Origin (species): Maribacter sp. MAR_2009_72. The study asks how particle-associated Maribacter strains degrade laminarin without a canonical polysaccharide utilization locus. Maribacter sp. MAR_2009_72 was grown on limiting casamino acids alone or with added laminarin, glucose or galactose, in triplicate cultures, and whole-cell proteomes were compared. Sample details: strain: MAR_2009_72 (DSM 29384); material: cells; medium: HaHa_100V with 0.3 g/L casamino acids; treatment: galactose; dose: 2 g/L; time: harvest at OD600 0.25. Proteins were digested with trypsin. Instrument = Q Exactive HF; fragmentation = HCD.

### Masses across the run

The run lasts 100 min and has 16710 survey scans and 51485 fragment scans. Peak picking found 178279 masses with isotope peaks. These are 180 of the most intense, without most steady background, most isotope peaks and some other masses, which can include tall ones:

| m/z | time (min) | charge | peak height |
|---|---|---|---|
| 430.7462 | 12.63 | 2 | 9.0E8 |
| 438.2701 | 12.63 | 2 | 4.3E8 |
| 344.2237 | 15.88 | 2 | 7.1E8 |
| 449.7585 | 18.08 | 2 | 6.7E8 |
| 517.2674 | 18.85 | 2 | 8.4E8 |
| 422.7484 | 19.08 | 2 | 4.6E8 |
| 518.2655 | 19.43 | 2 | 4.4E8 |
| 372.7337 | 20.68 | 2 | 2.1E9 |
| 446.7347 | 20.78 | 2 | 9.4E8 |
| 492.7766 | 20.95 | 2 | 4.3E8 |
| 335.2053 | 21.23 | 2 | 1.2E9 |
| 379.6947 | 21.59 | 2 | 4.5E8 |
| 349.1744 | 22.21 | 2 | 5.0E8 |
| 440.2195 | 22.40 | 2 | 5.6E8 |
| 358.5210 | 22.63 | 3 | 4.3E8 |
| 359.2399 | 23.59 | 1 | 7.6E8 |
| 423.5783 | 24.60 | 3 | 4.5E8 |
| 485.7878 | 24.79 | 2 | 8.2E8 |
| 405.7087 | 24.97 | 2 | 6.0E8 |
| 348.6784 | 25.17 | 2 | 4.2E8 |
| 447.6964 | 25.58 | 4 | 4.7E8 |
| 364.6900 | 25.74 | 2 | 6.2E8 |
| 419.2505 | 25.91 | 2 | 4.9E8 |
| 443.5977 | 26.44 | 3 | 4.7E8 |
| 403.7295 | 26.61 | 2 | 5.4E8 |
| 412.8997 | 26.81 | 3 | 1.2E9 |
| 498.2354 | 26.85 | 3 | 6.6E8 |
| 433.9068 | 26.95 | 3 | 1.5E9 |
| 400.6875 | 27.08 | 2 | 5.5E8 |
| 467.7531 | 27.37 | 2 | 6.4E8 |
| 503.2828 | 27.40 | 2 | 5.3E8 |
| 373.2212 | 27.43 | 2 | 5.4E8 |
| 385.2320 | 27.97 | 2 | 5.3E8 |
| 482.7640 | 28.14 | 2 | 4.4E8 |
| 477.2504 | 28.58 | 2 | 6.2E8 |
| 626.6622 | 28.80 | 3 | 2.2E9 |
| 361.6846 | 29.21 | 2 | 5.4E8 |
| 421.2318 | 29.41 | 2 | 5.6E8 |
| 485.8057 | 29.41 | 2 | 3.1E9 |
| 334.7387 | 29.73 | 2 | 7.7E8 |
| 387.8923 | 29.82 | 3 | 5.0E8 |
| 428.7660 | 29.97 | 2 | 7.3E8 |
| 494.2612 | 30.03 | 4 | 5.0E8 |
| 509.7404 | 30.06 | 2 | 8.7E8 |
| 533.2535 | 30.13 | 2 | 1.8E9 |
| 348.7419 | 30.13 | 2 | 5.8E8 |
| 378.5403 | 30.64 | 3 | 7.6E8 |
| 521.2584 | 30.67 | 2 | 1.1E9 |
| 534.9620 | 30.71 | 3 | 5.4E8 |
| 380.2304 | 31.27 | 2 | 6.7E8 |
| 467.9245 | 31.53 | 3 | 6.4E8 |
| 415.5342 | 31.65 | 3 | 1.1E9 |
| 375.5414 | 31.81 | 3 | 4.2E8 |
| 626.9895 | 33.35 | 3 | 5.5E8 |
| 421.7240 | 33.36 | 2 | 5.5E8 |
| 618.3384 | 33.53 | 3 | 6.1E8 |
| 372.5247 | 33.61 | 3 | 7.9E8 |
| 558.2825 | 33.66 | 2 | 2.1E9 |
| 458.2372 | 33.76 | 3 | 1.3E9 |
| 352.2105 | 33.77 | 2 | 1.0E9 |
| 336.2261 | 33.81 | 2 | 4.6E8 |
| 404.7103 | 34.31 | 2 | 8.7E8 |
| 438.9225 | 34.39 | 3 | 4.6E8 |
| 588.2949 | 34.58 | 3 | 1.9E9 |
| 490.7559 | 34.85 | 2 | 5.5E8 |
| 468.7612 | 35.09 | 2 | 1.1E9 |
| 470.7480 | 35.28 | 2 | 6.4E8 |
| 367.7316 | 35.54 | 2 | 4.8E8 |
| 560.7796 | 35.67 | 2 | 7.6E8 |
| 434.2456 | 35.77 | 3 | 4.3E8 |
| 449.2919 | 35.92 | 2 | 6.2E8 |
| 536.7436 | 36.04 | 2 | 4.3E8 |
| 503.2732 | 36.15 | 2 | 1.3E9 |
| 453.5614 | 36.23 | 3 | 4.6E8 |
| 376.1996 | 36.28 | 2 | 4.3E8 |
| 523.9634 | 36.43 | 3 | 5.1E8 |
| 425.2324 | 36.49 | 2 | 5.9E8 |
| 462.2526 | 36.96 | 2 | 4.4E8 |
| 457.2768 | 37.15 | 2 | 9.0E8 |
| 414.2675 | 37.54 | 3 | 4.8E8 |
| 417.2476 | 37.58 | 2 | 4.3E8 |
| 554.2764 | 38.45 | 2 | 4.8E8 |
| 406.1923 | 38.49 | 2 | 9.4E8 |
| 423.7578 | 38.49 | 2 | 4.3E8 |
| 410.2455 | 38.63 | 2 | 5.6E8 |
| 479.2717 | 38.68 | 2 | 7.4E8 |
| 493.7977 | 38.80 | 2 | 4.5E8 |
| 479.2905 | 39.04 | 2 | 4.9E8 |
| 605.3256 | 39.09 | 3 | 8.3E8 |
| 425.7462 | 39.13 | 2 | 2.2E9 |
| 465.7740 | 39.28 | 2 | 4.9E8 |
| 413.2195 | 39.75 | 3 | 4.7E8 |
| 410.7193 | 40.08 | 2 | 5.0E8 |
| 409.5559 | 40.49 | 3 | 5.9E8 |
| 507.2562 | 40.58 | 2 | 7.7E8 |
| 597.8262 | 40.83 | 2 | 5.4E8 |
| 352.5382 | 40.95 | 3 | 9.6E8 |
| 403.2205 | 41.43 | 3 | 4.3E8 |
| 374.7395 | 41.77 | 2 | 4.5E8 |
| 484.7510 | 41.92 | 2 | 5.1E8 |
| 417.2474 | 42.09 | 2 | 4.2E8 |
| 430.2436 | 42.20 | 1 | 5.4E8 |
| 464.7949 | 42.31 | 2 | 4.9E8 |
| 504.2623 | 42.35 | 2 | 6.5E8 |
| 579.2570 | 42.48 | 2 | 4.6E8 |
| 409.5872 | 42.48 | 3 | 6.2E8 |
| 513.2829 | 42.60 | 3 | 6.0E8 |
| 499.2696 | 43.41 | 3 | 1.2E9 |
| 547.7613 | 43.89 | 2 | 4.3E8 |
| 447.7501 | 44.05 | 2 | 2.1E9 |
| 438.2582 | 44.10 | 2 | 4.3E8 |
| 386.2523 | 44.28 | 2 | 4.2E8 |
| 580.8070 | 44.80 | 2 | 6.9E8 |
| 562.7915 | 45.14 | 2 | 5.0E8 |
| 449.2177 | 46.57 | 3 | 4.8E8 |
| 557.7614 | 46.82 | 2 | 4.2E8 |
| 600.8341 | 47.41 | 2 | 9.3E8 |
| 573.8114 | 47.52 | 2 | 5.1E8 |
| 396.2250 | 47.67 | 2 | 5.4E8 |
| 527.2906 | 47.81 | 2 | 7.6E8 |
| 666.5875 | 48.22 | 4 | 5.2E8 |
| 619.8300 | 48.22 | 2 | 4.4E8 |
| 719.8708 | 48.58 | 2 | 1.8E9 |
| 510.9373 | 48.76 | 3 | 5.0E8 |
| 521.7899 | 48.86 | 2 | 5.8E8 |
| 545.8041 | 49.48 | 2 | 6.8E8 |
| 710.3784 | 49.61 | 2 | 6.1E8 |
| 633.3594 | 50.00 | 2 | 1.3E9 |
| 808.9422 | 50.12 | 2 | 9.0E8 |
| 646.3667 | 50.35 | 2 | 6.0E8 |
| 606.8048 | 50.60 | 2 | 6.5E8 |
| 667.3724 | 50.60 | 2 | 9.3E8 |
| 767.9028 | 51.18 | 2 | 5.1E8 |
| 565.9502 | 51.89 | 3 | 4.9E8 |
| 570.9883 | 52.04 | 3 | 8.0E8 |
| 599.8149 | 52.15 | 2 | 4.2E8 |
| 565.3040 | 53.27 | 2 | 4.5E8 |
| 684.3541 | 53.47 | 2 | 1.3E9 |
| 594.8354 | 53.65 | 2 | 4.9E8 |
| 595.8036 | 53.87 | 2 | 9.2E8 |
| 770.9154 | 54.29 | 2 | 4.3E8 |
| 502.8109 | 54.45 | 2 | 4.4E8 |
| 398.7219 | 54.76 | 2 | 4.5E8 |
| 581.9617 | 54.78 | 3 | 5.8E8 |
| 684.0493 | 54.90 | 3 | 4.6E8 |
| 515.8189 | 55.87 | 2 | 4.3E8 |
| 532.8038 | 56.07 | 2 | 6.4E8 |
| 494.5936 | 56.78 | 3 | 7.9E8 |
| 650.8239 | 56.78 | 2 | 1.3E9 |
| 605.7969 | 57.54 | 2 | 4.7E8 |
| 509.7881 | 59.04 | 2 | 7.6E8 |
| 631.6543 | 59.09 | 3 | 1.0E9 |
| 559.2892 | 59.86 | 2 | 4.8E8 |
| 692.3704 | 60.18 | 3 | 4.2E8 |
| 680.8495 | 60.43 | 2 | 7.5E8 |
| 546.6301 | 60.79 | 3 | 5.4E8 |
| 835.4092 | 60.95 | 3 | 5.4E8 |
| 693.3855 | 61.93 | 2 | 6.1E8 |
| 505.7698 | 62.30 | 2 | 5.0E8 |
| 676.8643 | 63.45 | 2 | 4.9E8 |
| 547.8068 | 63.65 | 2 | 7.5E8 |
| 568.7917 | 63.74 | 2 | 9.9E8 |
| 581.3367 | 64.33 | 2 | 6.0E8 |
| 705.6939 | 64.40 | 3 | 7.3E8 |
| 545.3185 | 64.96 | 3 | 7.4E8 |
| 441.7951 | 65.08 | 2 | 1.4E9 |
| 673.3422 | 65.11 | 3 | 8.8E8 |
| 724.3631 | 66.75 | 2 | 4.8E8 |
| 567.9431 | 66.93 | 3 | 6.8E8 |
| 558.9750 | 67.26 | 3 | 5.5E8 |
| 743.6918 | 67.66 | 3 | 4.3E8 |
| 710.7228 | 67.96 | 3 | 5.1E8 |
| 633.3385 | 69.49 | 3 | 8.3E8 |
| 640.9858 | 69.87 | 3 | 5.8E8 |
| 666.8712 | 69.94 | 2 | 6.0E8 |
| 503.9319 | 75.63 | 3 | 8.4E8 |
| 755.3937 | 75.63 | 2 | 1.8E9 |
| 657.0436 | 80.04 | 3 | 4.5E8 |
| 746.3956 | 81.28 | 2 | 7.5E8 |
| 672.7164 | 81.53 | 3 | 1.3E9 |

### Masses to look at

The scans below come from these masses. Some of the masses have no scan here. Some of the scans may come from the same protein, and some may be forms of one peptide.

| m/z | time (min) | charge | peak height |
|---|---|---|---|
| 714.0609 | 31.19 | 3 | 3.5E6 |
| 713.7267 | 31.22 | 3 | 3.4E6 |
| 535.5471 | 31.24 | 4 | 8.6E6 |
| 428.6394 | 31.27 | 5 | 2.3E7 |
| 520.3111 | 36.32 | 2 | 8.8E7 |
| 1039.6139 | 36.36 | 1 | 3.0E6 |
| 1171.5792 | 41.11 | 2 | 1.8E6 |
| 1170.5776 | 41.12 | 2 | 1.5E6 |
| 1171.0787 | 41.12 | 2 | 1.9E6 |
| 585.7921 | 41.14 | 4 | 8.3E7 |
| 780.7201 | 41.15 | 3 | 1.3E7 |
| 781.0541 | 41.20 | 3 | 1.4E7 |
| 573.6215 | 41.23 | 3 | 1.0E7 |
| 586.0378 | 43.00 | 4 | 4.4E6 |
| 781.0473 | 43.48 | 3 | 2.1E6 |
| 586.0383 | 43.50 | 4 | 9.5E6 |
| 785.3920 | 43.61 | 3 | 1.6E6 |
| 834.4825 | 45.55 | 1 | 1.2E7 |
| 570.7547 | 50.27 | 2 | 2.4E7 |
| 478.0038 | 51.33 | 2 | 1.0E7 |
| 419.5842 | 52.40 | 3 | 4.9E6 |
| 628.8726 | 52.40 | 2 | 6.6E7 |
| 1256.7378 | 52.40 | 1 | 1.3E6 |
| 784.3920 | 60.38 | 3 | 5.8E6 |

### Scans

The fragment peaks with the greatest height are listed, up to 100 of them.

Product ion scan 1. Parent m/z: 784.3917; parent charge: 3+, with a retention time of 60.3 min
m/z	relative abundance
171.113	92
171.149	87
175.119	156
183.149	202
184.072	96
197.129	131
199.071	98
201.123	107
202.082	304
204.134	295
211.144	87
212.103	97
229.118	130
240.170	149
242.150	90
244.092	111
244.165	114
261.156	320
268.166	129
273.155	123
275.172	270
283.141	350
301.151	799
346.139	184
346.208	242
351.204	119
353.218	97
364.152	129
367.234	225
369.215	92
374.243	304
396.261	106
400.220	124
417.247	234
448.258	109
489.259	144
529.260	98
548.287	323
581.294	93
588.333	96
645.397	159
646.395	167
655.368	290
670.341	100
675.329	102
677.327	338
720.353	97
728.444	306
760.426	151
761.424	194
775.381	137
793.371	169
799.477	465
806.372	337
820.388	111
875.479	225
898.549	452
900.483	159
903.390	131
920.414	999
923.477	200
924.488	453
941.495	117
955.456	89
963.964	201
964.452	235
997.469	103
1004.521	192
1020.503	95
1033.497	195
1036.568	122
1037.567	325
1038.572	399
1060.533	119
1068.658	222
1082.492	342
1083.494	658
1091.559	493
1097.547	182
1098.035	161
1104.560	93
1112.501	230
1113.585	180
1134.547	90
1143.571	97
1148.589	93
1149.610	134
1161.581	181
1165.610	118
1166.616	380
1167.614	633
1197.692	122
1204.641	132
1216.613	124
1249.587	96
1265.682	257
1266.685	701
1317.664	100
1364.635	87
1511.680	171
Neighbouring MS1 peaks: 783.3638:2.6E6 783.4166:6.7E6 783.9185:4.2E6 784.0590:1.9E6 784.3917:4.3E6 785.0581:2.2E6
ID: GVGPITSVKFDDTINEEMAAAGK picked at isotope +1, very high
Peaks accounted for:
m/z 920.41: y9
m/z 677.33: y7
m/z 806.37: y8
m/z 548.29: y6
m/z 204.13: y2
m/z 275.17: y3
m/z 346.21: y4
m/z 417.25: y5
m/z 367.23: VGPI internal
m/z 963.96: y18^2+
m/z 1033.50: y10
m/z 1097.55: y21^2+
m/z 1511.68: y14
m/z 903.39: y9-NH3
m/z 268.17: GPI internal
m/z 1216.61: b12
m/z 400.22: y5-NH3
m/z 820.39: y15^2+
m/z 1317.66: b13
m/z 1249.59: y12
m/z 1020.50: y19^2+
m/z 369.22: GPIT internal
m/z 1134.55: y11
m/z 955.46: y18-NH3^2+

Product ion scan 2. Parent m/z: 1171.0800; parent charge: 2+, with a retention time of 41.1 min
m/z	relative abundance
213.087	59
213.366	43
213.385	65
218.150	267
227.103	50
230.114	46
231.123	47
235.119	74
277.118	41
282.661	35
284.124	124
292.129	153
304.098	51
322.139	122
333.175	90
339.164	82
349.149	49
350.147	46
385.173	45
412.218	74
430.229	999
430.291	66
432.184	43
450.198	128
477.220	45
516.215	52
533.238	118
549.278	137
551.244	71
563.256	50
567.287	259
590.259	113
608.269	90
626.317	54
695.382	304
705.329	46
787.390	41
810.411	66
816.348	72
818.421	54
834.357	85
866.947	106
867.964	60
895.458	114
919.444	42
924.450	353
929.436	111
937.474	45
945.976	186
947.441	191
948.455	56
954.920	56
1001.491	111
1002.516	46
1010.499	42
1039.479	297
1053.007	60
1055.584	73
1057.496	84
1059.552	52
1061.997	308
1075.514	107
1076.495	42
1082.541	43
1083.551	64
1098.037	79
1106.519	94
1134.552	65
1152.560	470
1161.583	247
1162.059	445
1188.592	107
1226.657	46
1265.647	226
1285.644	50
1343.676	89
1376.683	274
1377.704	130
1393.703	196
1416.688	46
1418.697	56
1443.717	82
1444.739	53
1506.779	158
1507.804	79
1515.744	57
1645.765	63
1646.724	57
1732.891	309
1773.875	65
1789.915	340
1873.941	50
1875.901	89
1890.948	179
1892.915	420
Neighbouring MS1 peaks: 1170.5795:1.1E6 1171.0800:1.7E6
ID: TGYQTGPEIQILDNDKHPDAK picked at isotope +1, very high
From: 3-keto-alpha-glucoside-1,2-lyase/3-keto-2-hydroxy-glucal hydratase domain-containing protein (SAMN05192540_1351, A0A1H4LLL6, Maribacter dokdonensis)
Peaks accounted for:
m/z 430.23: y4
m/z 1152.56: y10
m/z 1162.06: precursor-NH3^2+
m/z 1892.92: b17-H2O
m/z 924.45: y8
m/z 1789.92: y16
m/z 1732.89: y15
m/z 1062.00: b19^2+
m/z 695.38: y6
m/z 1039.48: y9
m/z 1376.68: y12-NH3
m/z 218.15: y2
m/z 567.29: y5
m/z 1161.58: precursor-H2O^2+
m/z 1265.65: y11
m/z 1393.70: y12
m/z 947.44: b9
m/z 945.98: y17^2+
m/z 1890.95: y17
m/z 1506.78: y13
m/z 292.13: YQ internal
m/z 549.28: y5-H2O
m/z 450.20: b4
m/z 284.12: GPE internal
m/z 322.14: b3
m/z 533.24: b5-H2O
m/z 895.46: y16^2+
m/z 590.26: b6-H2O
m/z 1001.49: y18-NH3^2+
m/z 929.44: b9-H2O
m/z 1188.59: b11
m/z 1075.51: b10
m/z 866.95: y15^2+
m/z 333.18: y3
m/z 608.27: b6
m/z 834.36: b8
m/z 1057.50: b10-H2O
m/z 235.12: HP internal
m/z 412.22: y4-H2O
m/z 816.35: b8-H2O
m/z 551.24: b5
m/z 810.41: y7
m/z 1773.88: b16
m/z 1134.55: y10-H2O
m/z 1645.77: b15
m/z 1053.01: b19-H2O^2+
m/z 213.09: PD internal
m/z 818.42: y14^2+
m/z 1873.94: y17-NH3
m/z 227.10: PE internal
m/z 349.15: GYQ internal
m/z 1416.69: b13
m/z 350.15: HPD internal
m/z 705.33: b7
m/z 230.11: QT internal
m/z 385.17: TGPE internal
m/z 937.47: y17-NH3^2+
m/z 432.18: b4-H2O
m/z 1082.54: y19-H2O^2+
m/z 919.44: a9

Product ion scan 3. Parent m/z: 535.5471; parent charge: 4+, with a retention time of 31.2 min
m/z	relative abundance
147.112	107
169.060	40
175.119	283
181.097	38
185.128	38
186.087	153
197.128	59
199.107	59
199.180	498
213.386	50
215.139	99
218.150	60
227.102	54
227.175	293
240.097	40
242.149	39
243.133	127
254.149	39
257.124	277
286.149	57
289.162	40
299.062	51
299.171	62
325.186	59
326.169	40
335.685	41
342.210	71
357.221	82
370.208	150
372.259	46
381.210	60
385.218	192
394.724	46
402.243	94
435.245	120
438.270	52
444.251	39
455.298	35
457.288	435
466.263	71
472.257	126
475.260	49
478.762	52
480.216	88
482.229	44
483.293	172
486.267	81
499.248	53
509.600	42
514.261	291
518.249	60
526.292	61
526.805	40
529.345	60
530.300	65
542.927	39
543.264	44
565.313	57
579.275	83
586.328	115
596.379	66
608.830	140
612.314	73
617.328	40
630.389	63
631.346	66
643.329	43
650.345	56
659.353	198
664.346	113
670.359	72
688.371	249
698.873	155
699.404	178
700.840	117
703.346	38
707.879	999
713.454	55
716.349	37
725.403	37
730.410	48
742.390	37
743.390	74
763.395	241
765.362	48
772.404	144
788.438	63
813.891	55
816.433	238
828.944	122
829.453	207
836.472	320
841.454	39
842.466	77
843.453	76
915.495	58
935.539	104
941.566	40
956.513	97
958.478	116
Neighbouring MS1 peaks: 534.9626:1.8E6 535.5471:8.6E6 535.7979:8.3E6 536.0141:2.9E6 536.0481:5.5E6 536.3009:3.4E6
ID: ILAGQIEPTSGHVHLEPGKR, very high
Peaks accounted for:
m/z 707.88: y13^2+
m/z 199.18: a2
m/z 457.29: y4
m/z 836.47: y7
m/z 227.18: b2
m/z 175.12: y1
m/z 257.12: AGQ internal
m/z 763.40: y14-H2O^2+
m/z 829.45: y15^2+ M+1
m/z 659.35: y12^2+
m/z 483.29: b5
m/z 698.87: y13-H2O^2+
m/z 186.09: GQ internal
m/z 370.21: LAGQ internal
m/z 772.40: y14^2+
m/z 608.83: y11^2+
m/z 243.13: IE internal
m/z 472.26: y13^3+
m/z 828.94: y15^2+
m/z 586.33: y5
m/z 935.54: y8
m/z 215.14: IE-CO internal
m/z 480.22: PTSGH internal
m/z 466.26: b5-NH3
m/z 596.38: b6
m/z 299.17: GQI internal
m/z 199.11: PT internal
m/z 565.31: y10^2+
m/z 650.35: y12-H2O^2+
m/z 227.10: EP internal
m/z 242.15: QI internal
m/z 181.10: PT-H2O internal
m/z 185.13: LA internal
m/z 455.30: a5
Likely also present: VSGPHPAGLVGTQINR (3+), giving y2 289.16, y3 402.24, y4 530.30, y5 631.35, y6 688.37, b9 816.43

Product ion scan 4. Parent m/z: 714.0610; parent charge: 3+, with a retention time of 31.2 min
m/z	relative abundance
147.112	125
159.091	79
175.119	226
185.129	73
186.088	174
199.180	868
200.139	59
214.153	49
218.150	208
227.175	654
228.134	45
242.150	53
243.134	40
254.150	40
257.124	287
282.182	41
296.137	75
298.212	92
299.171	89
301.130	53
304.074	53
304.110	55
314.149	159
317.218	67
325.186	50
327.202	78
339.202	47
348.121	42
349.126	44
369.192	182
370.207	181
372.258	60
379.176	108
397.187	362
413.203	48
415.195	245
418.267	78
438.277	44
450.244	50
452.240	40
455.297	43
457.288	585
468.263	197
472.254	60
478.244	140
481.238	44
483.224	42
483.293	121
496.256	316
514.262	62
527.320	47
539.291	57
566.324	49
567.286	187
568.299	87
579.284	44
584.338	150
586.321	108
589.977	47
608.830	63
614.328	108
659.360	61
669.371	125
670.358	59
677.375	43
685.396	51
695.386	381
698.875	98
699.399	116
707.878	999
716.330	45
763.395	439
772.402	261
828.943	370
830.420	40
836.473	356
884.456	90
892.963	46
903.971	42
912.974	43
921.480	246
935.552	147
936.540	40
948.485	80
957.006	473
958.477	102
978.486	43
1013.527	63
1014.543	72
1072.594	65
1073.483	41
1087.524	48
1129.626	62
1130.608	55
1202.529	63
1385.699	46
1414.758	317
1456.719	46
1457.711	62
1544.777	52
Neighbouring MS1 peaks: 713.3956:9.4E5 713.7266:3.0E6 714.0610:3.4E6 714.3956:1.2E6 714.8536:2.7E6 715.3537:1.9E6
ID: ILAGQIEPTSGHVHLEPGKR picked at isotope +1, very high
Peaks accounted for:
m/z 707.88: y13^2+
m/z 199.18: a2
m/z 227.18: b2
m/z 457.29: y4
m/z 957.01: y18^2+
m/z 763.40: y14-H2O^2+
m/z 828.94: y15^2+
m/z 836.47: y7
m/z 1414.76: y13
m/z 257.12: AGQ internal
m/z 772.40: y14^2+
m/z 921.48: y17^2+
m/z 175.12: y1
m/z 370.21: LAGQ internal
m/z 186.09: GQ internal
m/z 935.55: y8
m/z 483.29: b5
m/z 586.32: y5
m/z 698.88: y13-H2O^2+
m/z 298.21: b3
m/z 884.46: y16-NH3^2+
m/z 299.17: GQI internal
m/z 948.49: y18-NH3^2+
m/z 185.13: LA internal
m/z 1072.59: y9
m/z 1013.53: y19^2+
m/z 608.83: y11^2+
m/z 1129.63: y10
m/z 659.36: y12^2+
m/z 242.15: QI internal
m/z 214.15: QI-CO internal
m/z 892.96: y16^2+
m/z 579.28: PTSGHV internal
m/z 912.97: y17-NH3^2+
m/z 455.30: a5
m/z 243.13: IE internal

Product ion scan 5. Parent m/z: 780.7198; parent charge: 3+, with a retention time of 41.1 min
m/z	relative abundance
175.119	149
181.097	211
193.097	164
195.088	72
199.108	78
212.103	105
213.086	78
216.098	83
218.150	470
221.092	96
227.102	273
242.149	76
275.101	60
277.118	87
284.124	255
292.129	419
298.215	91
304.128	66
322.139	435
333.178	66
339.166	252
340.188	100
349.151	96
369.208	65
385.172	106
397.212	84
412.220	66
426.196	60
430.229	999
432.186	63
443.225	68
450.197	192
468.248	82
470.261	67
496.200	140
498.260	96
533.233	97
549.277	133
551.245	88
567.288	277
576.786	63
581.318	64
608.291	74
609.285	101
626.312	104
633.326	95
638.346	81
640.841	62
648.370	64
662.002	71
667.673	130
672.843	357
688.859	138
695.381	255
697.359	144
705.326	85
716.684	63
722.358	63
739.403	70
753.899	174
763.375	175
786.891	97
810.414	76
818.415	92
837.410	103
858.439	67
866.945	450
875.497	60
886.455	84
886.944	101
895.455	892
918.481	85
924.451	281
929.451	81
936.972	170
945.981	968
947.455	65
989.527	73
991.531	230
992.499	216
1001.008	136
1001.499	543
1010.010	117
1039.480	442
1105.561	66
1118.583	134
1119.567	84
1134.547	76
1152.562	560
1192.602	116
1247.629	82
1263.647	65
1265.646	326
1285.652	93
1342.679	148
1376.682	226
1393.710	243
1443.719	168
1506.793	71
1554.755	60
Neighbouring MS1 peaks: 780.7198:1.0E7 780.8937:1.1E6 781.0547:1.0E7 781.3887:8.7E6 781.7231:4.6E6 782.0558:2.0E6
ID: TGYQTGPEIQILDNDKHPDAK, very high
From: 3-keto-alpha-glucoside-1,2-lyase/3-keto-2-hydroxy-glucal hydratase domain-containing protein (SAMN05192540_1351, A0A1H4LLL6, Maribacter dokdonensis)
Peaks accounted for:
m/z 430.23: y4
m/z 945.98: y17^2+
m/z 895.46: y16^2+
m/z 1152.56: y10
m/z 1001.50: y18-NH3^2+
m/z 218.15: y2
m/z 866.95: y15^2+
m/z 1039.48: y9
m/z 322.14: b3
m/z 292.13: YQ internal
m/z 1265.65: y11
m/z 924.45: y8
m/z 567.29: y5
m/z 227.10: PE internal
m/z 695.38: y6
m/z 284.12: GPE internal
m/z 1393.71: y12
m/z 1376.68: y12-NH3
m/z 450.20: b4
m/z 753.90: y13^2+
m/z 936.97: y17-H2O^2+
m/z 193.10: GY-CO internal
m/z 697.36: y12^2+
m/z 1001.01: y18-H2O^2+
m/z 549.28: y5-H2O
m/z 1010.01: y18^2+
m/z 385.17: TGPE internal
m/z 886.94: y16-NH3^2+
m/z 340.19: PEI internal
m/z 533.23: b5-H2O
m/z 349.15: GYQ internal
m/z 221.09: GY internal
m/z 633.33: y11^2+
m/z 818.42: y14^2+
m/z 551.25: b5
m/z 705.33: b7
m/z 886.46: y16-H2O^2+
m/z 468.25: PEIQ internal
m/z 1247.63: y11-H2O
m/z 199.11: PE-CO internal
m/z 213.09: PD internal
m/z 810.41: y7
m/z 1134.55: y10-H2O
m/z 242.15: IQ internal
m/z 1506.79: y13
m/z 858.44: y15-NH3^2+
m/z 470.26: QILD internal
m/z 333.18: y3
m/z 412.22: y4-H2O
m/z 304.13: b3-H2O
m/z 947.46: b9
m/z 432.19: b4-H2O
m/z 576.79: y10^2+

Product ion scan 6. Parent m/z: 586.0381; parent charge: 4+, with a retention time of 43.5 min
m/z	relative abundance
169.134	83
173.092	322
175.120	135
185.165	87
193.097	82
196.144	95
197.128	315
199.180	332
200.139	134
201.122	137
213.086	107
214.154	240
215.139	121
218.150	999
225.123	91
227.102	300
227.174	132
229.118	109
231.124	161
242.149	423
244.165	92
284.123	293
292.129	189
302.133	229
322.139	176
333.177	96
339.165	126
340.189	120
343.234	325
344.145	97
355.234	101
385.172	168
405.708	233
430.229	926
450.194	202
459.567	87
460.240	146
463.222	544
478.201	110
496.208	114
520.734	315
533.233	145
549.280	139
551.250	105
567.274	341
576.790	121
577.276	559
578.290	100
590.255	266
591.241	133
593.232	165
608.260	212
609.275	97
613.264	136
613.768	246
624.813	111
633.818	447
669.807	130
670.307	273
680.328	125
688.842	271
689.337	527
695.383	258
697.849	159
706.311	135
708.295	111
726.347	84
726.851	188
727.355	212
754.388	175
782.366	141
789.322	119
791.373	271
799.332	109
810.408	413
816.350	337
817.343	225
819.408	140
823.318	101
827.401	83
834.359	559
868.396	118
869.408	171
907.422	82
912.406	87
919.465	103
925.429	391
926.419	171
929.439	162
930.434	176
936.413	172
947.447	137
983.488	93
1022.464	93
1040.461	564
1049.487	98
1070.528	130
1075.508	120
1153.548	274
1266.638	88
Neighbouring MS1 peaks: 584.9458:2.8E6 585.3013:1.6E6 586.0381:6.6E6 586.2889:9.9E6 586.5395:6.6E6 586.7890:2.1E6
Compared with scan 5, the neutral mass is about 0.99 Da heavier. Recurring here: that scan's b4, b5, b9, y2, y3, y4, y6 and y7. Shifted by that mass, divided by the ion's charge: scan 5's y8 to 925.43, y9 to 1040.46, y10 to 1153.55, y10^2+ to 577.28, y11 to 1266.64.
ID: TGYQTGPEIQILDN(+0.98)DKHPDAK, very high
From: 3-keto-alpha-glucoside-1,2-lyase/3-keto-2-hydroxy-glucal hydratase domain-containing protein (SAMN05192540_1351, A0A1H4LLL6, Maribacter dokdonensis)
Peaks accounted for:
m/z 218.15: y2
m/z 430.23: y4
m/z 1040.46: y9
m/z 834.36: b8
m/z 577.28: y10^2+
m/z 463.22: y8^2+
m/z 689.34: y12-NH3^2+
m/z 633.82: y11^2+
m/z 242.15: IQ internal
m/z 810.41: y7
m/z 925.43: y8
m/z 816.35: b8-H2O
m/z 199.18: IL-CO internal
m/z 520.73: y9^2+
m/z 227.10: PE internal
m/z 284.12: GPE internal
m/z 1153.55: y10
m/z 688.84: y12-H2O^2+
m/z 590.26: b6-H2O
m/z 695.38: y6
m/z 214.15: IQ-CO internal
m/z 405.71: y7^2+
m/z 817.34: b8-NH3
m/z 608.26: b6
m/z 450.19: b4
m/z 292.13: YQ internal
m/z 322.14: b3
m/z 930.43: b9-H2O M+1
m/z 754.39: y13^2+
m/z 385.17: TGPE internal
m/z 929.44: b9-H2O
m/z 697.85: y12^2+
m/z 533.23: b5-H2O
m/z 549.28: y5-H2O
m/z 947.45: b9
m/z 201.12: y2-NH3
m/z 200.14: y2-H2O
m/z 591.24: b6-NH3
m/z 227.17: IL internal
m/z 1075.51: b10
m/z 340.19: PEI internal
m/z 624.81: y11-H2O^2+
m/z 229.12: LD internal
m/z 213.09: PD internal
m/z 551.25: b5
m/z 355.23: IQI internal
m/z 344.15: LDN(+0.98) internal
m/z 333.18: y3
m/z 1266.64: y11
m/z 907.42: y8-H2O

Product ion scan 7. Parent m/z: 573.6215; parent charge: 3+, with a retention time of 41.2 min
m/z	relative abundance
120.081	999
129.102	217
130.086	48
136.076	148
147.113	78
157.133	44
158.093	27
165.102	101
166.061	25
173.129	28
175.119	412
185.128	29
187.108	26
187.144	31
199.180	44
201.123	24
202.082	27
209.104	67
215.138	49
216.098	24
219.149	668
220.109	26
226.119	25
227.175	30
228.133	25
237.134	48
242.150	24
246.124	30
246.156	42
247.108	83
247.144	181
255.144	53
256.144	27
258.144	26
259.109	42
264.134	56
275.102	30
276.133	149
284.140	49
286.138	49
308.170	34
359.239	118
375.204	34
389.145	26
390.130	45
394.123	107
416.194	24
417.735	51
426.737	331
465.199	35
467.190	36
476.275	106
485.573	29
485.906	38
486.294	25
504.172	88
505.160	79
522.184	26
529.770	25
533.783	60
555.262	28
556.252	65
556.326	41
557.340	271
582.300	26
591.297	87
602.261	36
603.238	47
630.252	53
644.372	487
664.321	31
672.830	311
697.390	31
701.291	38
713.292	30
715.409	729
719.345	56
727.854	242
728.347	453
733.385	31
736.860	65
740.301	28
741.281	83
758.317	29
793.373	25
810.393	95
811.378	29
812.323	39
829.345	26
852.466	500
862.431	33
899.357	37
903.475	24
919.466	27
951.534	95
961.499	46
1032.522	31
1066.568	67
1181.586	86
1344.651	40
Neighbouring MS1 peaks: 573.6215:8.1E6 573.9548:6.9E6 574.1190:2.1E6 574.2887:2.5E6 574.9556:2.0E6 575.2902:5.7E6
ID: VFQYDDVHASPTIAR, very high
Peaks accounted for:
m/z 120.08: immonium F
m/z 715.41: y7
m/z 219.15: a2
m/z 852.47: y8
m/z 644.37: y6
m/z 728.35: b13-H2O^2+
m/z 175.12: y1
m/z 426.74: y8^2+
m/z 672.83: y12^2+
m/z 557.34: y5
m/z 727.85: y13-H2O^2+
m/z 247.14: b2
m/z 276.13: FQ internal
m/z 136.08: immonium Y
m/z 359.24: y3
m/z 394.12: YDD internal
m/z 476.28: y9^2+
m/z 951.53: y9
m/z 810.39: y14^2+
m/z 591.30: y11^2+
m/z 1181.59: y11
m/z 209.10: HA internal
m/z 1066.57: y10
m/z 736.86: y13^2+
m/z 533.78: y10^2+
m/z 417.74: y8-H2O^2+
m/z 286.14: SPT internal
m/z 215.14: TI internal
m/z 237.13: VH internal
m/z 157.13: IA-CO internal
m/z 246.16: y2
m/z 1344.65: y12
m/z 467.19: DDVH internal
m/z 308.17: VHA internal
m/z 375.20: b3
m/z 664.32: y12-NH3^2+
m/z 187.14: TI-CO internal
m/z 185.13: IA internal
m/z 158.09: y1-NH3
m/z 522.18: QYDD internal

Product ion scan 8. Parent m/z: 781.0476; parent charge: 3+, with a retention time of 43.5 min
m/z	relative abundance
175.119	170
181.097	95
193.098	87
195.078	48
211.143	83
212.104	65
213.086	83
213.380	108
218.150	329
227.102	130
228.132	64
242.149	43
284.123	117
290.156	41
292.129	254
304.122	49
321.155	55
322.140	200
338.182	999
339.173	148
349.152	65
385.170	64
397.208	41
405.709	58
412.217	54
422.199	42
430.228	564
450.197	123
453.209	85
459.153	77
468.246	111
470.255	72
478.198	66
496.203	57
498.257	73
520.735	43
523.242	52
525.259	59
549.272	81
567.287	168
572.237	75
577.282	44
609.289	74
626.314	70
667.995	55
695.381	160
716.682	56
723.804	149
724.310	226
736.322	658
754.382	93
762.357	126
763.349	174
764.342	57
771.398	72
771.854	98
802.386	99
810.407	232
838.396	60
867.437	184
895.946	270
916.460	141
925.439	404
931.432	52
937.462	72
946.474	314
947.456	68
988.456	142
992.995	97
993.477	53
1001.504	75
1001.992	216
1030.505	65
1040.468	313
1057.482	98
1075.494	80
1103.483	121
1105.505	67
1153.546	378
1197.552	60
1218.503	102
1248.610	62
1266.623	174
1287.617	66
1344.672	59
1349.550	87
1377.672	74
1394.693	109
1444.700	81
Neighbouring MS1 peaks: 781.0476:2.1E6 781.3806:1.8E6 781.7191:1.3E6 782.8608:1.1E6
Same neutral mass as scan 6, at another charge and at about the same time. Shared peaks include that scan's y7^2+, y8, y9, y9^2+, y10, y10^2+, y11 and y13^2+.
ID: TGYQTGPEIQILDN(+0.98)DKHPDAK, very high
From: 3-keto-alpha-glucoside-1,2-lyase/3-keto-2-hydroxy-glucal hydratase domain-containing protein (SAMN05192540_1351, A0A1H4LLL6, Maribacter dokdonensis)
Peaks accounted for:
m/z 430.23: y4
m/z 925.44: y8
m/z 1153.55: y10
m/z 218.15: y2
m/z 946.47: y17^2+
m/z 1040.47: y9
m/z 895.95: y16^2+
m/z 292.13: YQ internal
m/z 810.41: y7
m/z 1001.99: y18-NH3^2+
m/z 322.14: b3
m/z 867.44: y15^2+
m/z 1266.62: y11
m/z 567.29: y5
m/z 695.38: y6
m/z 227.10: PE internal
m/z 450.20: b4
m/z 284.12: GPE internal
m/z 468.25: PEIQ internal
m/z 1394.69: y12
m/z 1057.48: b10-H2O
m/z 754.38: y13^2+
m/z 213.09: PD internal
m/z 549.27: y5-H2O
m/z 1075.49: b10
m/z 1001.50: y18-H2O^2+
m/z 1377.67: y12-NH3
m/z 937.46: y17-H2O^2+
m/z 947.46: b9
m/z 349.15: GYQ internal
m/z 385.17: TGPE internal
m/z 1248.61: y11-H2O
m/z 405.71: y7^2+
m/z 412.22: y4-H2O
m/z 577.28: y10^2+
m/z 242.15: IQ internal
m/z 520.74: y9^2+
m/z 397.21: GPEI internal

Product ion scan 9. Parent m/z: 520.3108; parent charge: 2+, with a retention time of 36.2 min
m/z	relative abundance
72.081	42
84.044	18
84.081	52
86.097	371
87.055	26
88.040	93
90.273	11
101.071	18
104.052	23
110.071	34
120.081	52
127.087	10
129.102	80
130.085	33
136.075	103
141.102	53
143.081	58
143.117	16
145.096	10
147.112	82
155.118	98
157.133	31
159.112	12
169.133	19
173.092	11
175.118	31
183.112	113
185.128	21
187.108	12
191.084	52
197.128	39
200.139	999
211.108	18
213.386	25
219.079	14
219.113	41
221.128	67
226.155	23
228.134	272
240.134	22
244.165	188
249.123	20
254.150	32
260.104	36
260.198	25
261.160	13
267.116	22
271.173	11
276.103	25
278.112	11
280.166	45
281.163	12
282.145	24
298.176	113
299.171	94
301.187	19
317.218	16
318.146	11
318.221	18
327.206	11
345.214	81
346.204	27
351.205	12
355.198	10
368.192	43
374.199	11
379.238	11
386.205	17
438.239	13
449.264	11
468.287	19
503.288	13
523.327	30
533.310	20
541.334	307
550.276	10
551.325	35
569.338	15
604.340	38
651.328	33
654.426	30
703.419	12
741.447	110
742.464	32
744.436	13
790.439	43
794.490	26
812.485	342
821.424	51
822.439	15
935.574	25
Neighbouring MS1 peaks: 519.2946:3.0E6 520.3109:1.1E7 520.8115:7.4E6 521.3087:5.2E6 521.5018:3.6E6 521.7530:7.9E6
ID: NIASIPVTPK, very high
Peaks accounted for:
m/z 200.14: a2
m/z 86.10: immonium L/I
m/z 812.49: y8
m/z 541.33: y5
m/z 228.13: b2
m/z 244.17: y2
m/z 298.18: SIP internal
m/z 741.45: y7
m/z 299.17: b3
m/z 147.11: y1
m/z 345.21: y3
m/z 129.10: y1-H2O
m/z 84.08: immonium K-NH3
m/z 280.17: SIP-H2O internal
m/z 368.19: b4-H2O
m/z 72.08: immonium V
m/z 197.13: PV internal
m/z 130.09: y1-NH3
m/z 157.13: IA-CO internal
m/z 523.33: y5-H2O
m/z 654.43: y6
m/z 87.06: a1
m/z 282.15: b3-NH3
m/z 226.16: y2-H2O
m/z 185.13: IA internal
m/z 169.13: PV-CO internal
m/z 211.11: b2-NH3
m/z 386.21: b4
m/z 281.16: b3-H2O
m/z 327.21: y3-H2O
m/z 271.17: y5^2+

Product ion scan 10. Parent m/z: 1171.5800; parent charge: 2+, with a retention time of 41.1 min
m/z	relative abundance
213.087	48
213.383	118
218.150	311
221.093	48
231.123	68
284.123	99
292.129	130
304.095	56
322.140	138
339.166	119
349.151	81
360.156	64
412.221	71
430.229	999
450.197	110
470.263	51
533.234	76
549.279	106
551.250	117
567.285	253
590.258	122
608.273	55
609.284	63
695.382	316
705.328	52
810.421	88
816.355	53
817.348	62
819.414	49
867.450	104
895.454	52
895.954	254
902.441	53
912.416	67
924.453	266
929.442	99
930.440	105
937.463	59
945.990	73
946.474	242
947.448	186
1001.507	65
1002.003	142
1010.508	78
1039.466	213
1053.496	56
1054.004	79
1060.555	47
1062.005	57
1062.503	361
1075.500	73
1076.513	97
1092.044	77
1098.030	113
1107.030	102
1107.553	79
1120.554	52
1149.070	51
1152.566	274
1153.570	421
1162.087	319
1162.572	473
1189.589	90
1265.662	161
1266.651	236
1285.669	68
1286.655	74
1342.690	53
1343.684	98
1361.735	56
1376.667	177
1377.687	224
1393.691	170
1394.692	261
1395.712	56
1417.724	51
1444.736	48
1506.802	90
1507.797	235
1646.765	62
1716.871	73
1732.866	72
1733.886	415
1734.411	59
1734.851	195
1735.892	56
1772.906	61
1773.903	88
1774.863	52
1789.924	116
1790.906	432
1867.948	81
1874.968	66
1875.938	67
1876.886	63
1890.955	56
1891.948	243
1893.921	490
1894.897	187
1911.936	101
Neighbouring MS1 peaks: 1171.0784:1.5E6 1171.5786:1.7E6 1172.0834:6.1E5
ID: TGYQTGPEIQ(+0.98)ILDNDKHPDAK picked at isotope +1, high
From: 3-keto-alpha-glucoside-1,2-lyase/3-keto-2-hydroxy-glucal hydratase domain-containing protein (SAMN05192540_1351, A0A1H4LLL6, Maribacter dokdonensis)
Peaks accounted for:
m/z 430.23: y4
m/z 1893.92: b17-H2O
m/z 1162.57: precursor-NH3^2+
m/z 1790.91: y16
m/z 1153.57: y10 M+1
m/z 1733.89: y15
m/z 1062.50: b19^2+
m/z 1162.09: precursor-H2O^2+
m/z 695.38: y6
m/z 218.15: y2
m/z 1152.57: y10
m/z 924.45: y8
m/z 1394.69: y12
m/z 895.95: y16^2+
m/z 567.29: y5
m/z 1891.95: y17
m/z 946.47: y17^2+
m/z 1507.80: y13
m/z 1377.69: y12-NH3
m/z 1039.47: y9
m/z 1894.90: b17-NH3
m/z 947.45: b9
m/z 1376.67: y12-H2O
m/z 1265.66: y11
m/z 1002.00: y18-NH3^2+
m/z 322.14: b3
m/z 292.13: YQ internal
m/z 590.26: b6-H2O
m/z 551.25: b5
m/z 1098.03: b20^2+
m/z 450.20: b4
m/z 549.28: y5-H2O
m/z 930.44: b9-NH3
m/z 867.45: y15^2+
m/z 1911.94: b17
m/z 929.44: b9-H2O
m/z 284.12: GPE internal
m/z 1076.51: b10
m/z 1189.59: b11
m/z 1773.90: y16-NH3
m/z 810.42: y7
m/z 349.15: GYQ internal
m/z 1054.00: b19-NH3^2+
m/z 1010.51: y18^2+
m/z 1092.04: y19^2+
m/z 533.23: b5-H2O
m/z 1716.87: y15-NH3
m/z 412.22: y4-H2O
m/z 1001.51: y18-H2O^2+
m/z 817.35: b8-NH3
m/z 1646.77: b15
m/z 1772.91: y16-H2O
m/z 937.46: y17-H2O^2+
m/z 1053.50: b19-H2O^2+
m/z 608.27: b6
m/z 816.36: b8-H2O
m/z 1774.86: b16
m/z 705.33: b7
m/z 1120.55: y20^2+
m/z 213.09: PD internal
m/z 221.09: GY internal

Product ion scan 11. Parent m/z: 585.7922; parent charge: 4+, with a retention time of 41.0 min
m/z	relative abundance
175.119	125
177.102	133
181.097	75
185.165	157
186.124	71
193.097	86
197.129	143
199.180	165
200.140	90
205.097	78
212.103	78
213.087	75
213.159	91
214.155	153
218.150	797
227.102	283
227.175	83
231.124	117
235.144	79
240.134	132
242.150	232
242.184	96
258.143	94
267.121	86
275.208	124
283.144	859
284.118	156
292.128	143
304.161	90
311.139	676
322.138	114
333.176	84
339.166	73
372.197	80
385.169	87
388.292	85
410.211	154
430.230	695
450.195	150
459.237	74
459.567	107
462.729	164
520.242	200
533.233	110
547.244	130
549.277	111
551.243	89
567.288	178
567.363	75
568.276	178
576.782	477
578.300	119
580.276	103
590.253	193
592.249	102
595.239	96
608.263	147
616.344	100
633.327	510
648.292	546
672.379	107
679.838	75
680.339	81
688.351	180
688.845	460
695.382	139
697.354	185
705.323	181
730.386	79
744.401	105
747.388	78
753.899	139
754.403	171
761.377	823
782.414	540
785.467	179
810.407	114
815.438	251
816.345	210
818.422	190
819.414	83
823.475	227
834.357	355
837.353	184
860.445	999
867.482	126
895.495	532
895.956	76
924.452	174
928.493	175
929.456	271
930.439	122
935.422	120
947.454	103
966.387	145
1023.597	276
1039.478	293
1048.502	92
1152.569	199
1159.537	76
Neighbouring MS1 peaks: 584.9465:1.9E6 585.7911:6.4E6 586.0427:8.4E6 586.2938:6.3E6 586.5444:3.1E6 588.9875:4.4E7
The same neutral mass as scan 5, in a different charge state and at about the same time. Recurring here: scan 5's y8, y9, y10, y10^2+, y11^2+, y12^2+, y13^2+ and y14^2+.
ID: TGYQTGPEIQILDNDKHPDAK, very high
From: 3-keto-alpha-glucoside-1,2-lyase/3-keto-2-hydroxy-glucal hydratase domain-containing protein (SAMN05192540_1351, A0A1H4LLL6, Maribacter dokdonensis)
Peaks accounted for:
m/z 218.15: y2
m/z 430.23: y4
m/z 633.33: y11^2+
m/z 576.78: y10^2+
m/z 688.85: y12-NH3^2+
m/z 834.36: b8
m/z 1039.48: y9
m/z 816.35: b8-H2O
m/z 520.24: y9^2+
m/z 1152.57: y10
m/z 590.25: b6-H2O
m/z 818.42: y14^2+
m/z 697.35: y12^2+
m/z 705.32: b7
m/z 688.35: y12-H2O^2+
m/z 567.29: y5
m/z 568.28: y10-NH3^2+
m/z 924.45: y8
m/z 754.40: y13^2+ M+1
m/z 462.73: y8^2+
m/z 450.20: b4
m/z 608.26: b6
m/z 695.38: y6
m/z 753.90: y13^2+
m/z 578.30: y15^3+
m/z 322.14: b3
m/z 810.41: y7
m/z 549.28: y5-H2O
m/z 533.23: b5-H2O
m/z 947.45: b9
m/z 200.14: y2-H2O
m/z 551.24: b5
m/z 385.17: TGPE internal
m/z 333.18: y3

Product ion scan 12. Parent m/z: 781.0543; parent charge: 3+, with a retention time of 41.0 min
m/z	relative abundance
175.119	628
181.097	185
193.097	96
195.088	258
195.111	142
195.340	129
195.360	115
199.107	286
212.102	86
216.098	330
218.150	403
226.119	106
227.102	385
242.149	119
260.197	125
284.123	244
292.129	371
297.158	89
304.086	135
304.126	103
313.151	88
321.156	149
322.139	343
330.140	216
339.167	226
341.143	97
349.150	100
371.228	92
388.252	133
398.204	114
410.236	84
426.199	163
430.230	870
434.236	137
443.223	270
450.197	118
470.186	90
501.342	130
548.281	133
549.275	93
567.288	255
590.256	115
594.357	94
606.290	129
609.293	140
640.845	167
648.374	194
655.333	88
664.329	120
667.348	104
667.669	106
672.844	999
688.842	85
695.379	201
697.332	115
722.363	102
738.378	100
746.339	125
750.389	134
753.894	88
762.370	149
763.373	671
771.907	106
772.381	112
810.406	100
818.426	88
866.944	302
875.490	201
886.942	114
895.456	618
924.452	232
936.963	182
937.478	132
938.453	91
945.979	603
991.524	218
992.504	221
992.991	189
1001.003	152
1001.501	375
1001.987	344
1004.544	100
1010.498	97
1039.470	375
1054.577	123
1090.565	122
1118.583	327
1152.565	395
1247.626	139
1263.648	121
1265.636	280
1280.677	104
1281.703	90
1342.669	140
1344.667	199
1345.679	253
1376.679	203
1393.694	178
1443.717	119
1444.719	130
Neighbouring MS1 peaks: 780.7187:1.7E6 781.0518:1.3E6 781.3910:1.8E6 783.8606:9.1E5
ID: TGYQTGPEIQILDNDKHPDAK picked at isotope +1, very high
From: 3-keto-alpha-glucoside-1,2-lyase/3-keto-2-hydroxy-glucal hydratase domain-containing protein (SAMN05192540_1351, A0A1H4LLL6, Maribacter dokdonensis)
Peaks accounted for:
m/z 430.23: y4
m/z 895.46: y16^2+
m/z 945.98: y17^2+
m/z 218.15: y2
m/z 1152.57: y10
m/z 1039.47: y9
m/z 1001.50: y18-NH3^2+
m/z 322.14: b3
m/z 866.94: y15^2+
m/z 1265.64: y11
m/z 567.29: y5
m/z 284.12: GPE internal
m/z 924.45: y8
m/z 1376.68: y12-NH3
m/z 695.38: y6
m/z 936.96: y17-H2O^2+
m/z 1393.69: y12
m/z 1001.00: y18-H2O^2+
m/z 1247.63: y11-H2O
m/z 937.48: y17-NH3^2+
m/z 450.20: b4
m/z 590.26: b6-H2O
m/z 886.94: y16-NH3^2+
m/z 304.13: b3-H2O
m/z 810.41: y7
m/z 349.15: GYQ internal
m/z 549.28: y5-H2O
m/z 818.43: y14^2+
m/z 753.89: y13^2+
m/z 688.84: y12-NH3^2+

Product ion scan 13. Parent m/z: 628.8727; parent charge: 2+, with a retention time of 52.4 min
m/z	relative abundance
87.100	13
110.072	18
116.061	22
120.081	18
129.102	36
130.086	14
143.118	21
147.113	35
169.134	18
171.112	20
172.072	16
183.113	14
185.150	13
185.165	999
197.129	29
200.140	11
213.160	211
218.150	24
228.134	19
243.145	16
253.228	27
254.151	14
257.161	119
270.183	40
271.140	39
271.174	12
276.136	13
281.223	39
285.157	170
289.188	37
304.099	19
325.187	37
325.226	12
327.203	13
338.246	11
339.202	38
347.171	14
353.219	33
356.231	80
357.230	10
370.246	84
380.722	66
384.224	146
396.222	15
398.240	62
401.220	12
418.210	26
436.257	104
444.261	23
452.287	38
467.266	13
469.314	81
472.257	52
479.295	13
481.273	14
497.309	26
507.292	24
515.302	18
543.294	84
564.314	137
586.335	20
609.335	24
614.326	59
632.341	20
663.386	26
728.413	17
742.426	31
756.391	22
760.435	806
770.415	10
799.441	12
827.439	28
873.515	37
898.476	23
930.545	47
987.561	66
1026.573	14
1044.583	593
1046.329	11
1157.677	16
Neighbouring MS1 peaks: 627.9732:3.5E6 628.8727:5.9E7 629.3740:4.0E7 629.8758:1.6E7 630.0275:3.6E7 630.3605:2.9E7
ID: VIGGGLPVGAFAAK, very high
Peaks accounted for:
m/z 185.17: a2
m/z 760.44: y8
m/z 1044.58: y12
m/z 213.16: b2
m/z 285.16: IGGG internal
m/z 384.22: b5
m/z 564.31: y6
m/z 436.26: y4
m/z 543.29: PVGAFA internal
m/z 469.31: a6
m/z 356.23: a5
m/z 987.56: y11
m/z 380.72: y8^2+
m/z 472.26: PVGAF internal
m/z 930.55: y10
m/z 270.18: b3
m/z 325.19: GGLP internal
m/z 289.19: y3
m/z 873.52: y9
m/z 129.10: y1-H2O
m/z 147.11: y1
m/z 197.13: PV internal
m/z 497.31: b6
m/z 663.39: y7
m/z 507.29: y5
m/z 218.15: y2
m/z 143.12: IG-CO internal
m/z 171.11: IG internal
m/z 228.13: IGG internal
m/z 120.08: immonium F
m/z 169.13: PV-CO internal
m/z 172.07: GGG internal
m/z 1157.68: y13
m/z 254.15: PVG internal
m/z 347.17: GAFA internal
m/z 130.09: y1-NH3
m/z 276.14: GAF internal
m/z 327.20: b4
m/z 479.30: b6-H2O
m/z 200.14: y2-H2O

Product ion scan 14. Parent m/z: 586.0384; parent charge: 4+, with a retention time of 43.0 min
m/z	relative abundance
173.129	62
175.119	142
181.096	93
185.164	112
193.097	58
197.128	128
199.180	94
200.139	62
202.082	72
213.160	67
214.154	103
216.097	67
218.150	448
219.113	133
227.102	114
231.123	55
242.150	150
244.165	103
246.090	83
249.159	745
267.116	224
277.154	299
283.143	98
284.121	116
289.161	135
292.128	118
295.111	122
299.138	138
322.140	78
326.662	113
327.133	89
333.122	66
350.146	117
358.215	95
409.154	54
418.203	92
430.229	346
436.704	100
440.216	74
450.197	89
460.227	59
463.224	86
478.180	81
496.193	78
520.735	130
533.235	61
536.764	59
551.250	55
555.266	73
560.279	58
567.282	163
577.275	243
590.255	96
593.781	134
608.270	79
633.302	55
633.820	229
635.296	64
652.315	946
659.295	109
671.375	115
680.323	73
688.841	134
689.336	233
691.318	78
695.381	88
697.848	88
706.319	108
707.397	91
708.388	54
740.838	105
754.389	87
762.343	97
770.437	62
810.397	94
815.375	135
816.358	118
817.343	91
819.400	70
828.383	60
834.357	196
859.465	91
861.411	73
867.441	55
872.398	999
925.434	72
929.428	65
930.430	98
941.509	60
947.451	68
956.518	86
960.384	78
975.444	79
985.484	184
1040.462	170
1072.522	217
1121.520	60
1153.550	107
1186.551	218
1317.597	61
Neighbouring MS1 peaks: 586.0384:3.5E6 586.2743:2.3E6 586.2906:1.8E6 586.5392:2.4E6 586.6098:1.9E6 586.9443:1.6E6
The same precursor as scan 6. Shared peaks include scan 6's y8^2+, y9, y9^2+, y10, y10^2+, y11^2+, y12^2+ and y13^2+.
ID: TGYQTGPEIQILDN(+0.98)DKHPDAK, very high
From: 3-keto-alpha-glucoside-1,2-lyase/3-keto-2-hydroxy-glucal hydratase domain-containing protein (SAMN05192540_1351, A0A1H4LLL6, Maribacter dokdonensis)
Peaks accounted for:
m/z 218.15: y2
m/z 430.23: y4
m/z 577.28: y10^2+
m/z 689.34: y12-NH3^2+
m/z 633.82: y11^2+
m/z 834.36: b8
m/z 1040.46: y9
m/z 567.28: y5
m/z 688.84: y12-H2O^2+
m/z 520.74: y9^2+
m/z 816.36: b8-H2O
m/z 350.15: HPD internal
m/z 1153.55: y10
m/z 930.43: b9-NH3
m/z 590.26: b6-H2O
m/z 810.40: y7
m/z 817.34: b8-NH3
m/z 450.20: b4
m/z 695.38: y6
m/z 697.85: y12^2+
m/z 754.39: y13^2+
m/z 463.22: y8^2+
m/z 608.27: b6
m/z 322.14: b3
m/z 925.43: y8
m/z 947.45: b9
m/z 929.43: b9-H2O
m/z 200.14: y2-H2O
m/z 533.24: b5-H2O
m/z 867.44: y15^2+
m/z 551.25: b5

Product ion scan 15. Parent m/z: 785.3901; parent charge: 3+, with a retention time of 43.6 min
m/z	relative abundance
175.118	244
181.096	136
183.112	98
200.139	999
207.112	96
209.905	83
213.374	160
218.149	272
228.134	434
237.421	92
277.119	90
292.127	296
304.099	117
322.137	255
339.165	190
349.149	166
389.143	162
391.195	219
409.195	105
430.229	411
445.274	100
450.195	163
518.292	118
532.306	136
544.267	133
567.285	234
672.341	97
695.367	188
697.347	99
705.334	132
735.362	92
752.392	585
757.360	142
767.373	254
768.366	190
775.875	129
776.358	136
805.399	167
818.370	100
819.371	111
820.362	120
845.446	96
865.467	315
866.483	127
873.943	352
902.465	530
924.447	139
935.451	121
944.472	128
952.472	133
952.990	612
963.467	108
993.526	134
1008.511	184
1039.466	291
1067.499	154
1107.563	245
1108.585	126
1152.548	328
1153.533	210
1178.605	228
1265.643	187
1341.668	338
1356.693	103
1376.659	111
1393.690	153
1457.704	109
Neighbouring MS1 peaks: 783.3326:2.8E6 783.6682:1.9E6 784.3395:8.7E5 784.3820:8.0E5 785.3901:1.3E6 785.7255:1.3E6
Against scan 11, the neutral mass is about 14.01 Da heavier. Recurring here: that scan's y2, y4, y5, y6, y8, y9, y10 and y12^2+.
ID: TGYQTGPE(+14.02)IQILDNDKHPDAK, high
From: 3-keto-alpha-glucoside-1,2-lyase/3-keto-2-hydroxy-glucal hydratase domain-containing protein (SAMN05192540_1351, A0A1H4LLL6, Maribacter dokdonensis)
Peaks accounted for:
m/z 200.14: y2-H2O
m/z 952.99: y17^2+
m/z 902.47: y16^2+
m/z 430.23: y4
m/z 873.94: y15^2+
m/z 1152.55: y10
m/z 1039.47: y9
m/z 218.15: y2
m/z 322.14: b3
m/z 567.29: y5
m/z 695.37: y6
m/z 1265.64: y11
m/z 1008.51: y18-NH3^2+
m/z 349.15: GYQ internal
m/z 450.20: b4
m/z 1393.69: y12
m/z 924.45: y8
m/z 705.33: b7
m/z 944.47: y17-NH3^2+
m/z 1376.66: y12-NH3
m/z 697.35: y12^2+

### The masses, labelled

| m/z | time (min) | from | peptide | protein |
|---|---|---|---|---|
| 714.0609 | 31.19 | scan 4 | ILAGQIEPTSGHVHLEPGKR picked at isotope +1 | - |
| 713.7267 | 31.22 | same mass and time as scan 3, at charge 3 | ILAGQIEPTSGHVHLEPGKR | - |
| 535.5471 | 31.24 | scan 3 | ILAGQIEPTSGHVHLEPGKR | - |
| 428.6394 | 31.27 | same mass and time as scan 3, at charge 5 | ILAGQIEPTSGHVHLEPGKR | - |
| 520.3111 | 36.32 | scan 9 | NIASIPVTPK | - |
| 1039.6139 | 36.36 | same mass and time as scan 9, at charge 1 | NIASIPVTPK | - |
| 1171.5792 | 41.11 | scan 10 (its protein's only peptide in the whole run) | TGYQTGPEIQ(+0.98)ILDNDKHPDAK picked at isotope +1 | 3-keto-alpha-glucoside-1,2-lyase/3-keto-2-hydroxy-glucal hydratase domain-containing protein (A0A1H4LLL6) (rests on one peptide) |
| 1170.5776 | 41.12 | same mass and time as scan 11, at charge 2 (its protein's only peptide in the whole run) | TGYQTGPEIQILDNDKHPDAK | 3-keto-alpha-glucoside-1,2-lyase/3-keto-2-hydroxy-glucal hydratase domain-containing protein (A0A1H4LLL6) (rests on one peptide) |
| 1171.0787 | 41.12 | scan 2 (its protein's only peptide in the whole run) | TGYQTGPEIQILDNDKHPDAK picked at isotope +1 | 3-keto-alpha-glucoside-1,2-lyase/3-keto-2-hydroxy-glucal hydratase domain-containing protein (A0A1H4LLL6) (rests on one peptide) |
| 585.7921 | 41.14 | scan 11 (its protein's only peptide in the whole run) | TGYQTGPEIQILDNDKHPDAK | 3-keto-alpha-glucoside-1,2-lyase/3-keto-2-hydroxy-glucal hydratase domain-containing protein (A0A1H4LLL6) (rests on one peptide) |
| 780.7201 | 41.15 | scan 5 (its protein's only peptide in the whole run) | TGYQTGPEIQILDNDKHPDAK | 3-keto-alpha-glucoside-1,2-lyase/3-keto-2-hydroxy-glucal hydratase domain-containing protein (A0A1H4LLL6) (rests on one peptide) |
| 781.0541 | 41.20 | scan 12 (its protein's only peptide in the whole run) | TGYQTGPEIQILDNDKHPDAK picked at isotope +1 | 3-keto-alpha-glucoside-1,2-lyase/3-keto-2-hydroxy-glucal hydratase domain-containing protein (A0A1H4LLL6) (rests on one peptide) |
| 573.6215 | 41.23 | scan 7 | VFQYDDVHASPTIAR | - |
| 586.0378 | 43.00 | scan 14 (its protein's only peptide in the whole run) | TGYQTGPEIQILDN(+0.98)DKHPDAK | 3-keto-alpha-glucoside-1,2-lyase/3-keto-2-hydroxy-glucal hydratase domain-containing protein (A0A1H4LLL6) (rests on one peptide) |
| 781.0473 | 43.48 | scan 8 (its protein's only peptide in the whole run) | TGYQTGPEIQILDN(+0.98)DKHPDAK | 3-keto-alpha-glucoside-1,2-lyase/3-keto-2-hydroxy-glucal hydratase domain-containing protein (A0A1H4LLL6) (rests on one peptide) |
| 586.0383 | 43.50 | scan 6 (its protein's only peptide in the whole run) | TGYQTGPEIQILDN(+0.98)DKHPDAK | 3-keto-alpha-glucoside-1,2-lyase/3-keto-2-hydroxy-glucal hydratase domain-containing protein (A0A1H4LLL6) (rests on one peptide) |
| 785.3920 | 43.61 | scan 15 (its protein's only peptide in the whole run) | TGYQTGPE(+14.02)IQILDNDKHPDAK | 3-keto-alpha-glucoside-1,2-lyase/3-keto-2-hydroxy-glucal hydratase domain-containing protein (A0A1H4LLL6) (rests on one peptide) |
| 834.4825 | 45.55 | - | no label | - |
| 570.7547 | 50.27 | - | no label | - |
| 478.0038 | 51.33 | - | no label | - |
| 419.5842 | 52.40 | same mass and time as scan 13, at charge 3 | VIGGGLPVGAFAAK | - |
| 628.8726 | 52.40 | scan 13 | VIGGGLPVGAFAAK | - |
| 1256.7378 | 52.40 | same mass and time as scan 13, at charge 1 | VIGGGLPVGAFAAK | - |
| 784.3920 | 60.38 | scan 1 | GVGPITSVKFDDTINEEMAAAGK picked at isotope +1 | - |